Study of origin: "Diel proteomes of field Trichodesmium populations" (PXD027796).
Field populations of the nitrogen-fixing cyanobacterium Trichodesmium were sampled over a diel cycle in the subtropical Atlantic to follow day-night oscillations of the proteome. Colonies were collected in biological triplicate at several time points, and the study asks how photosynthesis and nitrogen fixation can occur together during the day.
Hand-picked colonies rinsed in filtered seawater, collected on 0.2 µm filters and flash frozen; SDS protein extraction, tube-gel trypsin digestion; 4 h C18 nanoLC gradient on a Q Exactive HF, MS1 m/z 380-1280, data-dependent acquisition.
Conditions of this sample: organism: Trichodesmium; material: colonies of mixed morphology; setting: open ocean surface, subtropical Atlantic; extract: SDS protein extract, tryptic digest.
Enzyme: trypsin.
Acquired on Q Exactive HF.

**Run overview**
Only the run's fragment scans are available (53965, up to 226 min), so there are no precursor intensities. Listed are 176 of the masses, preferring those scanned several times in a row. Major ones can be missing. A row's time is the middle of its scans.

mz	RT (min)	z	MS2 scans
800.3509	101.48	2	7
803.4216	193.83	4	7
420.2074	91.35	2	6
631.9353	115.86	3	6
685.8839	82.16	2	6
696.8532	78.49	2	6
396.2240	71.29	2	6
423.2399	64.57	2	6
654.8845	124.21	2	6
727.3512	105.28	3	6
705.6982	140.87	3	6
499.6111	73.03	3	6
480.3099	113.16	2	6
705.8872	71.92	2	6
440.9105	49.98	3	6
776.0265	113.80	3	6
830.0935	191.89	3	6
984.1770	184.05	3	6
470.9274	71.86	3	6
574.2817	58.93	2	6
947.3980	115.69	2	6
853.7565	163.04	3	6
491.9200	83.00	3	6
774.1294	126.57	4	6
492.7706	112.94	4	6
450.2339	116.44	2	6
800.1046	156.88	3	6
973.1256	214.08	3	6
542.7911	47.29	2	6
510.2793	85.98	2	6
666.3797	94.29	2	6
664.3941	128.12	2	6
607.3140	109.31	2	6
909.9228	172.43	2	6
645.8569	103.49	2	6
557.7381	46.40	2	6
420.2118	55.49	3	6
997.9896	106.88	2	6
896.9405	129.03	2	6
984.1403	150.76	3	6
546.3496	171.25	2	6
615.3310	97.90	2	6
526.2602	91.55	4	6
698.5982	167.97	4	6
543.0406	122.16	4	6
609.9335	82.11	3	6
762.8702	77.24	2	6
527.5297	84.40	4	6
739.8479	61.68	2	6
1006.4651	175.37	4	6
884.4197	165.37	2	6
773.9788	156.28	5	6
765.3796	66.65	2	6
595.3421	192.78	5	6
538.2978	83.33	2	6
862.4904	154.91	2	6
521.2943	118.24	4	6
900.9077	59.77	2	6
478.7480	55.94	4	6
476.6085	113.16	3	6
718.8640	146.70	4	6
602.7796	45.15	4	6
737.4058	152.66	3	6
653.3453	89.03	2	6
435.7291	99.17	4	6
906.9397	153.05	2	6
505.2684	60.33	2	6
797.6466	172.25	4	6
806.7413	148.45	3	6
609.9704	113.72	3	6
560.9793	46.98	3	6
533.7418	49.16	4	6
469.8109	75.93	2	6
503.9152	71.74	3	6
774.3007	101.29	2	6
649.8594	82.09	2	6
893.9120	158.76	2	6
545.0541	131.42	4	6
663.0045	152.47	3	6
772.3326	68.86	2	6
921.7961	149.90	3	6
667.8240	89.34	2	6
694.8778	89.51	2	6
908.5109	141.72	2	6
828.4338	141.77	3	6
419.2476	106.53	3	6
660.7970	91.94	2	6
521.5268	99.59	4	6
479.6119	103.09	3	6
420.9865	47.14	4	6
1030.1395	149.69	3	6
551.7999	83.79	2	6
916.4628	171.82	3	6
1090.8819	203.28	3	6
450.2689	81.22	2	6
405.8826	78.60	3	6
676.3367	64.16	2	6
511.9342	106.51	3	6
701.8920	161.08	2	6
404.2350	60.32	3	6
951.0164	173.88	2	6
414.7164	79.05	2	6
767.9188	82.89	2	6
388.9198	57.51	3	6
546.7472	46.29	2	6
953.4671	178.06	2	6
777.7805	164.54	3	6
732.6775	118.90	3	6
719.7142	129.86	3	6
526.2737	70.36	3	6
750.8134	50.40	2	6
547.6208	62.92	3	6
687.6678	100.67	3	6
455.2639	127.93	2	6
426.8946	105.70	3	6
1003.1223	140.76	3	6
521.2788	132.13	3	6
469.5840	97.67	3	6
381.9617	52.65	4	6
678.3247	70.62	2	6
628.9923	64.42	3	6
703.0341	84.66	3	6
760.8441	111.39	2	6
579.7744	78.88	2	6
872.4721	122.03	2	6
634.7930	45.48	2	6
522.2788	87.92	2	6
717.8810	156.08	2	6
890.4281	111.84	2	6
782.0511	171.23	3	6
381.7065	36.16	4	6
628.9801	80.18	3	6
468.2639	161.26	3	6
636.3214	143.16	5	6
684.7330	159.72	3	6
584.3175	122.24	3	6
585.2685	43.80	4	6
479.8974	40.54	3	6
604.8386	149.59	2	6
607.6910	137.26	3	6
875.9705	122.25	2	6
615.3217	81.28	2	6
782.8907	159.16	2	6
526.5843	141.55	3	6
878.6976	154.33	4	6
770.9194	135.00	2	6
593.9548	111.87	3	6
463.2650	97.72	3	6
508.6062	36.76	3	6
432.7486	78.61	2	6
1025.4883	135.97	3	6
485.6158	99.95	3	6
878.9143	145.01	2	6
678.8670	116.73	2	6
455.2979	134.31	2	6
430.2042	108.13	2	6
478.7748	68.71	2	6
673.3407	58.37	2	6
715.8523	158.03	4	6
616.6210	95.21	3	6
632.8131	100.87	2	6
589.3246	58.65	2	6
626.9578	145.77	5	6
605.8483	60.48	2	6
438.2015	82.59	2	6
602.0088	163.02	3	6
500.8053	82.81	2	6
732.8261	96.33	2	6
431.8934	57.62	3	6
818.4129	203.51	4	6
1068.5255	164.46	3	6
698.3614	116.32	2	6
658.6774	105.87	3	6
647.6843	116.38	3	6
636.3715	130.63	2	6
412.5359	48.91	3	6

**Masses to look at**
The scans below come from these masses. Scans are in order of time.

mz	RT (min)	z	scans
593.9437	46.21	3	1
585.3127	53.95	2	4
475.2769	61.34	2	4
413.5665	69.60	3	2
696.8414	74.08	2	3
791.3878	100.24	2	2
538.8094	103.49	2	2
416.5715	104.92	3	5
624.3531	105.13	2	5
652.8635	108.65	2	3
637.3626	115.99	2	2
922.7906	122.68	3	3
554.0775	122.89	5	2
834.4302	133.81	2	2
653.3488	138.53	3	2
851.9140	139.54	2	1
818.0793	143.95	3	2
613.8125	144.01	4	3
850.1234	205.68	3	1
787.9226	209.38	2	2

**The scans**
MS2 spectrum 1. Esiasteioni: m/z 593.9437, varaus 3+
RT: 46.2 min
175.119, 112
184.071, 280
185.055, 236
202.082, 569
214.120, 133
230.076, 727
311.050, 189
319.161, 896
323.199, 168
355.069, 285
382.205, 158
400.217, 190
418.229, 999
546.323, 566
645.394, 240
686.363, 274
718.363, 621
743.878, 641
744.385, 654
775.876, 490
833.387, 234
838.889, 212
Peak identities: 319.161 = y3 +GDK, 418.229 = y4 +V, 546.323 = y5 +K, 645.394 = y6 +V, 323.199 = y6++, 718.363 = y13++, 775.876 = y14++ +D, 833.387 = y15++ +D, 230.076 = b2 +ND, 400.217 = y4-H2O, 686.363 = y13-CH4SO++, 743.878 = y14-CH4SO++, 202.082 = a2, 744.385 = y14-CH4SO++ M+1
Ranking:
1. NDDGTRAEM[+15.9949]EVKVGDK [good]

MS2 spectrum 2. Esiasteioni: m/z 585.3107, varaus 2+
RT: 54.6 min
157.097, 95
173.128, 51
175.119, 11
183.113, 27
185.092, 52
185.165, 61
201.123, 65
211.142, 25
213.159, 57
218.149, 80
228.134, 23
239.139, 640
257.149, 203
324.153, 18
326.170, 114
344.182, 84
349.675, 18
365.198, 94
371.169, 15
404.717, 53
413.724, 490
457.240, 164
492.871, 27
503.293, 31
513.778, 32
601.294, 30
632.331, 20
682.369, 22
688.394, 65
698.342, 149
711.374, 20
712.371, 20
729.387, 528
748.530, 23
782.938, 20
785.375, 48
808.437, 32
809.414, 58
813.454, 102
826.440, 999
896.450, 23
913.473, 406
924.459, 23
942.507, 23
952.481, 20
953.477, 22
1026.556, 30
Peak identities: 218.149 = y2 +AK, 503.293 = y4 +RE, 632.331 = y5 +E, 729.387 = y6 +P, 365.198 = y6++, 826.440 = y7 +P, 413.724 = y7++, 913.473 = y8 +S, 457.240 = y8++, 1026.556 = y9 +I, 513.778 = y9++, 257.149 = b2 +[+42.0106]-TI, 344.182 = b3 +S, 952.481 = b8, 201.123 = y2-NH3, 711.374 = y6-H2O, 808.437 = y7-H2O, 809.414 = y7-NH3, 404.717 = y7-H2O++, 896.450 = y8-NH3, 239.139 = b2-H2O, 326.170 = b3-H2O, 157.097 = int. SP-CO, 185.092 = int. SP, 324.153 = int. PPE, 953.477 = b8 M+1
Ranking:
1. [+42.0106]-TISPPEREAK [firm]

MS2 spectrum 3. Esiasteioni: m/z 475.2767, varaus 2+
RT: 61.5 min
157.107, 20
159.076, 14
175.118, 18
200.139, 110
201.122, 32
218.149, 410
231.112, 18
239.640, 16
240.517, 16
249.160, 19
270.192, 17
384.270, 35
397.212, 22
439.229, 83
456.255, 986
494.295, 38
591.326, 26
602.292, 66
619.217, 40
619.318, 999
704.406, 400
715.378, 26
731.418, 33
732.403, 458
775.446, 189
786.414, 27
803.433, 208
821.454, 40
Peak identities: 218.149 = y2 +AK, 494.295 = y4 +YI, 270.192 = b2 +RI, 456.255 = b4 +AD, 619.318 = b5 +Y, 732.403 = b6 +I, 803.433 = b7 +A, 200.139 = y2-H2O, 201.122 = y2-NH3, 439.229 = b4-NH3, 602.292 = b5-NH3, 715.378 = b6-NH3, 786.414 = b7-NH3, 591.326 = a5, 704.406 = a6, 775.446 = a7
Ranking:
1. RIADYIAK [firm]

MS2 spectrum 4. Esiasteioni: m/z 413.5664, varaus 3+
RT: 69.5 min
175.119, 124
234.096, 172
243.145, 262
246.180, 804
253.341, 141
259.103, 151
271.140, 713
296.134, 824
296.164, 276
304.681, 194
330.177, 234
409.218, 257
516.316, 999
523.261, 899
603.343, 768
Peak identities: 246.180 = y2 +VK, 516.316 = y6, 603.343 = y7 +S, 296.134 = b3 +GTH, 409.218 = b4 +I, 523.261 = b5 +N, 259.103 = int. SGGG, 271.140 = int. GGGV
Ranking:
1. GTHINISGGGVVK [firm]

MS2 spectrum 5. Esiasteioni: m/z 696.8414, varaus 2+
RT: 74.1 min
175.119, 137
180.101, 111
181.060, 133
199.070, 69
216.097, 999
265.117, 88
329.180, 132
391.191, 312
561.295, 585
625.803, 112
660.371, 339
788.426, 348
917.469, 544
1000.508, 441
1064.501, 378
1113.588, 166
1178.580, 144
Peak identities: 175.119 = y1 +R, 561.295 = y5, 917.469 = y8 +LNE, 1064.501 = y9 +M[+15.9949], 216.097 = b3 +GAS, 329.180 = b4 +L, 1000.508 = y9-CH4SO, 1113.588 = y10-CH4SO
Ranking:
1. GASLM[+15.9949]LNELASDR [good]

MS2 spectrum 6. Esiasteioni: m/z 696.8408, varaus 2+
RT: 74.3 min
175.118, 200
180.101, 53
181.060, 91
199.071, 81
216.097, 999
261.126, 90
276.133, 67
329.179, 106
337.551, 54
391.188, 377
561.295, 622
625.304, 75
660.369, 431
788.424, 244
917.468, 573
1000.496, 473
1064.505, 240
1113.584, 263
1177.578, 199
The same precursor as scan 5 and at about the same time. Shared peaks include that scan's b3, b4, y1, y5, y8 and y9.
Peak identities: 175.118 = y1 +R, 561.295 = y5, 917.468 = y8 +LNE, 1064.505 = y9 +M[+15.9949], 1177.578 = y10 +L, 216.097 = b3 +GAS, 329.179 = b4 +L, 1000.496 = y9-CH4SO, 1113.584 = y10-CH4SO, 261.126 = int. LM[+15.9949]
Ranking:
1. GASLM[+15.9949]LNELASDR [good]

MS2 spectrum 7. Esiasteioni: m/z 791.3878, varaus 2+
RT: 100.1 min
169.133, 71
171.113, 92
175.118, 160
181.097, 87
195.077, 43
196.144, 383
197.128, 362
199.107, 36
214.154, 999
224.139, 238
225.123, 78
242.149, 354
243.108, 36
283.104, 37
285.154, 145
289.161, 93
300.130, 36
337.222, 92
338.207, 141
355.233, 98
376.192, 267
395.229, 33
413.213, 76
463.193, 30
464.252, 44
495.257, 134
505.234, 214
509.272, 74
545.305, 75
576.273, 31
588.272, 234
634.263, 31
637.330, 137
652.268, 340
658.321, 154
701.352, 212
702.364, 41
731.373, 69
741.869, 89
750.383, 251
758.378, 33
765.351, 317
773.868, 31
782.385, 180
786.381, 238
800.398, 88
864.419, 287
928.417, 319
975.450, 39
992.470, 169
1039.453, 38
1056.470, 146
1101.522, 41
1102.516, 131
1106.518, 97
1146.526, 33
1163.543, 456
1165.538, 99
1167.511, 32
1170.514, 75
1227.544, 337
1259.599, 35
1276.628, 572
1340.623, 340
Peak identities: 175.118 = y1 +R, 289.161 = y2 +N, 376.192 = y3 +S, 505.234 = y4 +E, 652.268 = y5 +M[+15.9949], 765.351 = y6 +I, 928.417 = y7 +Y, 1056.470 = y8 +Q, 1170.514 = y9 +N, 1227.544 = y10 +G, 1340.623 = y11 +L, 242.149 = b2 +QI, 355.233 = b3 +L, 588.272 = y5-CH4SO, 634.263 = y5-H2O, 701.352 = y6-CH4SO, 864.419 = y7-CH4SO, 992.470 = y8-CH4SO, 1039.453 = y8-NH3, 1106.518 = y9-CH4SO, 1163.543 = y10-CH4SO, 1276.628 = y11-CH4SO, 224.139 = b2-H2O, 225.123 = b2-NH3, 337.222 = b3-H2O, 338.207 = b3-NH3, 395.229 = b4-NH3, 509.272 = b5-NH3, 637.330 = b6-NH3, 800.398 = b7-NH3, 214.154 = a2, 782.385 = precursor-H2O++, 171.113 = int. LG, 243.108 = int. NQ, 285.154 = int. LGN, 300.130 = int. GNQ, 413.213 = int. LGNQ, 463.193 = int. GNQY
Ranking:
1. QILGNQYIM[+15.9949]ESNR [firm]

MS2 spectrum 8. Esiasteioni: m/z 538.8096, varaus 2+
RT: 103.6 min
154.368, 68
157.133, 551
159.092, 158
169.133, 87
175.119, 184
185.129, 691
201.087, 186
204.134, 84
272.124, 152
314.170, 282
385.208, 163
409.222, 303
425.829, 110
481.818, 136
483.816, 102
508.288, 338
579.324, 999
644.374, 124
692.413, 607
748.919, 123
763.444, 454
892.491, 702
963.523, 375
Peak identities: 175.119 = y1 +R, 409.222 = y3 +YA, 508.288 = y4 +V, 579.324 = y5 +A, 692.413 = y6 +I, 763.444 = y7 +A, 892.491 = y8 +E, 963.523 = y9 +A, 185.129 = b2 +LA, 314.170 = b3 +E, 385.208 = b4 +A, 157.133 = a2, 201.087 = int. AE, 272.124 = int. AEA
Ranking:
1. LAEAIAVYAR [firm]

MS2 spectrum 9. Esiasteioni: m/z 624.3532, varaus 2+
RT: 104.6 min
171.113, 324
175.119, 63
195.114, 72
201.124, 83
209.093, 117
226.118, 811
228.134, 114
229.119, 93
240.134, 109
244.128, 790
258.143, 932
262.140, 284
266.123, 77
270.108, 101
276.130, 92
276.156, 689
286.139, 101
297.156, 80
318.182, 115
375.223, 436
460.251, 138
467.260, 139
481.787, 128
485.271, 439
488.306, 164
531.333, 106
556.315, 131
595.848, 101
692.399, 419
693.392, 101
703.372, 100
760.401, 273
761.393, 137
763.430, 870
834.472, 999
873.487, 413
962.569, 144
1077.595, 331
Peak identities: 276.156 = y2 +EK, 375.223 = y3 +V, 488.306 = y4 +L, 692.399 = y6 +GF, 763.430 = y7 +A, 834.472 = y8 +A, 962.569 = y9 +K, 481.787 = y9++, 1077.595 = y10 +D, 595.848 = y11++ +I, 171.113 = b2 +GI, 286.139 = b3 +D, 485.271 = b5 +KA, 556.315 = b6 +A, 760.401 = b8 +GF, 873.487 = b9 +L, 467.260 = b5-H2O, 258.143 = a3, 201.124 = int. ID-CO, 229.119 = int. ID, 244.128 = int. DK, 318.182 = int. GFL
Ranking:
1. GIDKAAGFLVEK [firm]

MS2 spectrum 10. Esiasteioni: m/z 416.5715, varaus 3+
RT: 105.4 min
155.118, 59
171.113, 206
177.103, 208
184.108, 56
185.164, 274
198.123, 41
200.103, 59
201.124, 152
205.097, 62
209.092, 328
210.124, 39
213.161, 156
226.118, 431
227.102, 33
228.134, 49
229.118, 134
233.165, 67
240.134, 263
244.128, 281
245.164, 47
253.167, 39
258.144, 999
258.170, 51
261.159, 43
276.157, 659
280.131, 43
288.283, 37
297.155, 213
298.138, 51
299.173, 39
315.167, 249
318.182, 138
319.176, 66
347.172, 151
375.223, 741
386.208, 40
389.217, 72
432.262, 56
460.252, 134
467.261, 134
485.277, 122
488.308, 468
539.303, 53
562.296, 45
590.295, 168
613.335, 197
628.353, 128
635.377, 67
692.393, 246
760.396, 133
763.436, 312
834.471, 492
Same neutral mass as scan 9, in a different charge state. Recurring here: that scan's b5, b8, y2, y3, y4, y6, y7 and y8.
Peak identities: 276.157 = y2 +EK, 375.223 = y3 +V, 488.308 = y4 +L, 635.377 = y5 +F, 692.393 = y6 +G, 763.436 = y7 +A, 834.471 = y8 +A, 539.303 = y10++ +DK, 171.113 = b2 +GI, 485.277 = b5 +DKA, 613.335 = b7 +AG, 760.396 = b8 +F, 467.261 = b5-H2O, 258.144 = a3, 177.103 = int. GF-CO, 185.164 = int. LV-CO, 200.103 = int. AAG, 201.124 = int. ID-CO, 205.097 = int. GF, 213.161 = int. LV, 229.118 = int. ID, 233.165 = int. FL-CO, 244.128 = int. DK, 261.159 = int. FL, 315.167 = int. DKA, 318.182 = int. GFL, 347.172 = int. AAGF, 389.217 = int. AGFL
Ranking:
1. GIDKAAGFLVEK [firm]

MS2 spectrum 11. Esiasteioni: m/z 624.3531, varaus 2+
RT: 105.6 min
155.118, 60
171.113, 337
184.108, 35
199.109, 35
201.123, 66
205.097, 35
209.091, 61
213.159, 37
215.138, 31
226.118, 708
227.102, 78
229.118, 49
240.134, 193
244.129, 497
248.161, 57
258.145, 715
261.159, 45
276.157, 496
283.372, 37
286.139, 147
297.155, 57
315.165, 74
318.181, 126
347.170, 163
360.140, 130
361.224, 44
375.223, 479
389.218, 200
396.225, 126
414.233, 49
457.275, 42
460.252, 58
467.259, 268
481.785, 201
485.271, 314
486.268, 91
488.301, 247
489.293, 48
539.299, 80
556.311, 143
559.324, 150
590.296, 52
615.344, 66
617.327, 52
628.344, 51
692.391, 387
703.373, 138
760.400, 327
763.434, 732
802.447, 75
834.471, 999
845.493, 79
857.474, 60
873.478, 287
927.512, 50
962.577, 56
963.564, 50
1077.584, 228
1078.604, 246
Same precursor as scan 9. Shared peaks include that scan's y3, y4, y6, y7, y8, y9, y9++ and y10.
Peak identities: 276.157 = y2 +EK, 375.223 = y3 +V, 488.301 = y4 +L, 692.391 = y6 +GF, 763.434 = y7 +A, 834.471 = y8 +A, 962.577 = y9 +K, 481.785 = y9++, 1077.584 = y10 +D, 539.299 = y10++, 171.113 = b2 +GI, 286.139 = b3 +D, 414.233 = b4 +K, 485.271 = b5 +A, 556.311 = b6 +A, 760.400 = b8 +GF, 873.478 = b9 +L, 396.225 = b4-H2O, 467.259 = b5-H2O, 258.145 = a3, 457.275 = a5, 615.344 = precursor-H2O++, 201.123 = int. ID-CO, 205.097 = int. GF, 213.159 = int. LV, 229.118 = int. ID, 244.129 = int. DK, 261.159 = int. FL, 315.165 = int. DKA, 318.181 = int. GFL, 347.170 = int. AAGF, 389.218 = int. AGFL
Ranking:
1. GIDKAAGFLVEK [firm]

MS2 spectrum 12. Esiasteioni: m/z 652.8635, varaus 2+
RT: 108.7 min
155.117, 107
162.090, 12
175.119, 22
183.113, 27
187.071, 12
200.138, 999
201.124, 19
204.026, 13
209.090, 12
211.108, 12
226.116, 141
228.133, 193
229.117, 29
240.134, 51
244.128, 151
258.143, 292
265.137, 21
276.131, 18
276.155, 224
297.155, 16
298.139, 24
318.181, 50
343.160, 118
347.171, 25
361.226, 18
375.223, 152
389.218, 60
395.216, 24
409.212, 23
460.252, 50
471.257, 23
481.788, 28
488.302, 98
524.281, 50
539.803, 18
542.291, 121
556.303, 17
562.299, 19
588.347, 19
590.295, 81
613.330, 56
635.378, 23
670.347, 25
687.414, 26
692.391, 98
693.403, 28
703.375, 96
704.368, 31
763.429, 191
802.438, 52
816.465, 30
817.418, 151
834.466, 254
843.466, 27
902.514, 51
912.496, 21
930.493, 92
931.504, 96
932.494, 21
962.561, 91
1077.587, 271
Relative to scan 10, the neutral mass is about 57.02 Da heavier. Recurring here: scan 10's y2, y3, y4, y5, y6, y7 and y8. Shifted by that mass: that scan's b2 to 228.133, b5 to 542.291, b7 to 670.347, b8 to 817.418.
Peak identities: 276.155 = y2 +EK, 375.223 = y3 +V, 488.302 = y4 +L, 635.378 = y5 +F, 692.391 = y6 +G, 763.429 = y7 +A, 834.466 = y8 +A, 962.561 = y9 +K, 481.788 = y9++, 1077.587 = y10 +D, 228.133 = b2 +[+57.0215]-GI, 343.160 = b3 +D, 471.257 = b4 +K, 542.291 = b5 +A, 613.330 = b6 +A, 670.347 = b7 +G, 817.418 = b8 +F, 409.212 = b8++, 930.493 = b9 +L, 258.143 = y2-H2O, 816.465 = y8-H2O, 524.281 = b5-H2O, 912.496 = b9-H2O, 200.138 = a2, 201.124 = int. ID-CO, 229.117 = int. ID, 244.128 = int. DK, 276.131 = int. AGF, 318.181 = int. GFL, 347.171 = int. AAGF, 389.218 = int. AGFL, 931.504 = b9 M+1
Ranking:
1. [+57.0215]-GIDKAAGFLVEK [fair]

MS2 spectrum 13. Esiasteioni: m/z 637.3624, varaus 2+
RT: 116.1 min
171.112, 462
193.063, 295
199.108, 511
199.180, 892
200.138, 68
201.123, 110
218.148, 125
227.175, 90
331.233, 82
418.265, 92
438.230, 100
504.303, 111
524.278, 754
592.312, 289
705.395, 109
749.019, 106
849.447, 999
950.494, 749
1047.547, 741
Peak identities: 218.148 = y2 +AK, 331.233 = y3 +I, 418.265 = y4 +S, 592.312 = y5 +C[+71.0371], 705.395 = y6 +I, 849.447 = y8 +GS, 950.494 = y9 +T, 1047.547 = y10 +P, 524.278 = y10++, 227.175 = b2 +LI, 200.138 = y2-H2O, 201.123 = y2-NH3, 199.180 = a2, 171.112 = int. PT-CO, 199.108 = int. PT
Ranking:
1. LIPTGSIC[+71.0371]SIAK [good]

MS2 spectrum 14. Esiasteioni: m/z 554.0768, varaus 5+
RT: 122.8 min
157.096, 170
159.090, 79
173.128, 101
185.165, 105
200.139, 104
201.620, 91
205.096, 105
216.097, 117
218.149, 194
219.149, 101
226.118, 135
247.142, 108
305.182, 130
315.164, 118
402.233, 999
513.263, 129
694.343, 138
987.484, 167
Peak identities: 218.149 = y2 +AK, 305.182 = y3 +S, 402.233 = y4 +P, 201.620 = y4++, 694.343 = y6 +YE, 157.096 = b2 +GV, 987.484 = b18++, 200.139 = y2-H2O, 513.263 = y5-H2O, 226.118 = b3-H2O, 216.097 = int. SQ, 315.164 = int. VSQ, 159.090 = imm W
Ranking:
1. GVSQSLGHHIANDTVRDWVYEPSAK [good]

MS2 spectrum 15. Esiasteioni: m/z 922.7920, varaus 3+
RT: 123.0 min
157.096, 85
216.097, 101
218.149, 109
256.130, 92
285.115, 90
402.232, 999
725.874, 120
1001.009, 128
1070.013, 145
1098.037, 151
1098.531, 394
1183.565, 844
The same neutral mass as scan 14, at another charge and at about the same time. Recurring here: that scan's b2, y2 and y4.
Peak identities: 218.149 = y2 +AK, 402.232 = y4 +PS, 725.874 = y12++, 1001.009 = y17++, 1098.037 = y19++ +GH, 157.096 = b2 +GV, 216.097 = int. SQ, 256.130 = int. PSA
Ranking:
1. GVSQSLGHHIANDTVRDWVYEPSAK [good]

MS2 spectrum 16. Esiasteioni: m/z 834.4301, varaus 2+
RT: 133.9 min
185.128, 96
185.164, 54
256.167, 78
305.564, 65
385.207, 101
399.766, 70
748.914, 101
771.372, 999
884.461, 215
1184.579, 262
Peak identities: 771.372 = y7, 884.461 = y8 +I, 1184.579 = y10 +NW, 185.128 = b2 +AI, 256.167 = b3 +A, 385.207 = b4 +E
Ranking:
1. AIAEVNWIPAQGENR [good]

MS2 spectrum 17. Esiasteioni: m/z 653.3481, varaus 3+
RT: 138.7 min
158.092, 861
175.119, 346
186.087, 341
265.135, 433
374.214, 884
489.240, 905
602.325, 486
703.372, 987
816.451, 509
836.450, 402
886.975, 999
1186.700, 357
Peak identities: 175.119 = y1 +R, 374.214 = y3 +AQ, 489.240 = y4 +D, 602.325 = y5 +L, 703.372 = y6 +T, 816.451 = y7 +L, 836.450 = y15++, 886.975 = y16++ +T, 186.087 = b2 +NA, 158.092 = a2
Ranking:
1. NATN[+0.9840]VVRDGTILTLDAQR [good]

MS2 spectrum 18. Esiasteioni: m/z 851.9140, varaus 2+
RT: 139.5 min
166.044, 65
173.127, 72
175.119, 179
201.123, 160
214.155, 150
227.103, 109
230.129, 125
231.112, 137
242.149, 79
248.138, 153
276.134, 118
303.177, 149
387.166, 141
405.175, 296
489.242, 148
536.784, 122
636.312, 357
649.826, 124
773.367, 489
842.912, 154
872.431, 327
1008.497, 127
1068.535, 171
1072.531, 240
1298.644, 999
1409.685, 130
Peak identities: 175.119 = y1 +R, 303.177 = y2 +Q, 489.242 = y4 +GE, 636.312 = y5 +F, 773.367 = y6 +H, 872.431 = y7 +V, 536.784 = y9++ +SI, 1298.644 = y11 +PE, 649.826 = y11++, 276.134 = b2 +QF, 405.175 = b3 +E, 1409.685 = y12-H2O, 387.166 = b3-H2O, 248.138 = a2, 842.912 = precursor-H2O++, 173.127 = int. SI-CO, 201.123 = int. SI, 227.103 = int. EP
Ranking:
1. QFEPESIVHFGEQR [firm]

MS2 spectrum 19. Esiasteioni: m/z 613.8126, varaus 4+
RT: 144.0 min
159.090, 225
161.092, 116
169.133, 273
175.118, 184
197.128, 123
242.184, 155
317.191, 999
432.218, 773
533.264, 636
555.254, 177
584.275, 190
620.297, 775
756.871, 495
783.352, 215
Peak identities: 175.118 = y1 +R, 317.191 = y3 +AA, 432.218 = y4 +D, 533.264 = y5 +T, 620.297 = y6 +S, 783.352 = y7 +Y, 756.871 = y13++, 242.184 = b2 +KL, 169.133 = int. PV-CO, 197.128 = int. PV, 555.254 = int. PVWGD, 159.090 = imm W
Ranking:
1. KLPVWGDGSPSREFLYSTDAAR [good]

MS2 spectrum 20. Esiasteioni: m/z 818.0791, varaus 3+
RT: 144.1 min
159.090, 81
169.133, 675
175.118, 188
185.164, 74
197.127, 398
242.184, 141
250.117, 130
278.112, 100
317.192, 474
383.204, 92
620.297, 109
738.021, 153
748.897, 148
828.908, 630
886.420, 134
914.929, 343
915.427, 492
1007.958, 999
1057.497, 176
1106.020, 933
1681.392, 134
Same neutral mass as scan 19, at another charge and at about the same time. Recurring here: scan 19's b2, y1, y3 and y6.
Peak identities: 175.118 = y1 +R, 317.192 = y3 +AA, 620.297 = y6 +STD, 828.908 = y15++, 886.420 = y16++ +D, 914.929 = y17++ +G, 1007.958 = y18++ +W, 1057.497 = y19++ +V, 1106.020 = y20++ +P, 242.184 = b2 +KL, 169.133 = int. PV-CO, 197.127 = int. PV, 383.204 = int. PVW, 159.090 = imm W, 915.427 = y17++ M+1
Ranking:
1. KLPVWGDGSPSREFLYSTDAAR [good]

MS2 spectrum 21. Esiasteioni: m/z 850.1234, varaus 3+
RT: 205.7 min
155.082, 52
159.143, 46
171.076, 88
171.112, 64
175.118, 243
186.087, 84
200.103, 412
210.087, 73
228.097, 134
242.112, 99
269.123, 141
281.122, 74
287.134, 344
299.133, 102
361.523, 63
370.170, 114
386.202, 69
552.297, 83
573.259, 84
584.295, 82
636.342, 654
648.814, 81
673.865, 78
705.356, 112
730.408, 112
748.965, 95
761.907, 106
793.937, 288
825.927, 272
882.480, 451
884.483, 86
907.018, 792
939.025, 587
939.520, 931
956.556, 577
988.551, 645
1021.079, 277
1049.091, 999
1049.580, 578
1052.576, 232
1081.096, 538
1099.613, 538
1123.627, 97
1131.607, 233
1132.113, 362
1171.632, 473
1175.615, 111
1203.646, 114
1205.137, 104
Peak identities: 175.118 = y1 +R, 636.342 = y5, 584.295 = y9++, 648.814 = y10++ +E, 705.356 = y11++ +L, 761.907 = y12++ +L, 825.927 = y13++ +Q, 882.480 = y14++ +L, 939.025 = y15++ +L, 988.551 = y16++ +V, 1052.576 = y17++ +Q, 1081.096 = y18++ +G, 1131.607 = y19++ +T, 1203.646 = y21++ +GS, 200.103 = b3 +AAG, 287.134 = b4 +S, 573.259 = b7 +TGQ, 552.297 = y9-CH4SO++, 793.937 = y13-CH4SO++, 907.018 = y15-CH4SO++, 1049.091 = y18-CH4SO++, 1099.613 = y19-CH4SO++, 1171.632 = y21-CH4SO++, 269.123 = b4-H2O, 370.170 = b5-H2O, 186.087 = int. GQ, 386.202 = int. TGQV, 939.520 = y15++ M+1, 1132.113 = y19++ M+1
Ranking:
1. AAGSTGQVLLQLLEM[+15.9949]RLDNTVFR [firm]

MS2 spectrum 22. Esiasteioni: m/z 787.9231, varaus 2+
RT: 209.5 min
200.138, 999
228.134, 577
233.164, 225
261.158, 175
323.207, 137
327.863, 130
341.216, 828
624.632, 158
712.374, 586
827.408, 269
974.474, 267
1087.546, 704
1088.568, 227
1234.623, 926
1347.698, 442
Peak identities: 712.374 = y5, 827.408 = y6 +D, 974.474 = y7 +F, 1087.546 = y8 +L, 1234.623 = y9 +F, 1347.698 = y10 +L, 228.134 = b2 +NL, 341.216 = b3 +L, 323.207 = b3-H2O, 200.138 = a2, 233.164 = int. LF-CO, 261.158 = int. LF
Ranking:
1. NLLFLFDQYVFR [firm]

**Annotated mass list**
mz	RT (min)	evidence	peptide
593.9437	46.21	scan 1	NDDGTRAEM[+15.9949]EVKVGDK
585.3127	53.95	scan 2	[+42.0106]-TISPPEREAK
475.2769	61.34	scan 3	RIADYIAK
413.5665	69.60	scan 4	GTHINISGGGVVK
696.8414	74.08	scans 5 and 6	GASLM[+15.9949]LNELASDR
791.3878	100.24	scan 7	QILGNQYIM[+15.9949]ESNR
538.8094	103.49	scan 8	LAEAIAVYAR
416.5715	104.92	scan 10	GIDKAAGFLVEK
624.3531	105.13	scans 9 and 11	GIDKAAGFLVEK
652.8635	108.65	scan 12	[+57.0215]-GIDKAAGFLVEK (uncertain)
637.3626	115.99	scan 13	LIPTGSIC[+71.0371]SIAK
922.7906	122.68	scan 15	GVSQSLGHHIANDTVRDWVYEPSAK
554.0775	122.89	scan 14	GVSQSLGHHIANDTVRDWVYEPSAK
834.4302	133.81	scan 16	AIAEVNWIPAQGENR
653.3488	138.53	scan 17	NATN[+0.9840]VVRDGTILTLDAQR
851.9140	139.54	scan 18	QFEPESIVHFGEQR
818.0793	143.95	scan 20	KLPVWGDGSPSREFLYSTDAAR
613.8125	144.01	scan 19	KLPVWGDGSPSREFLYSTDAAR
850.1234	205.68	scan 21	AAGSTGQVLLQLLEM[+15.9949]RLDNTVFR
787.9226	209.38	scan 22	NLLFLFDQYVFR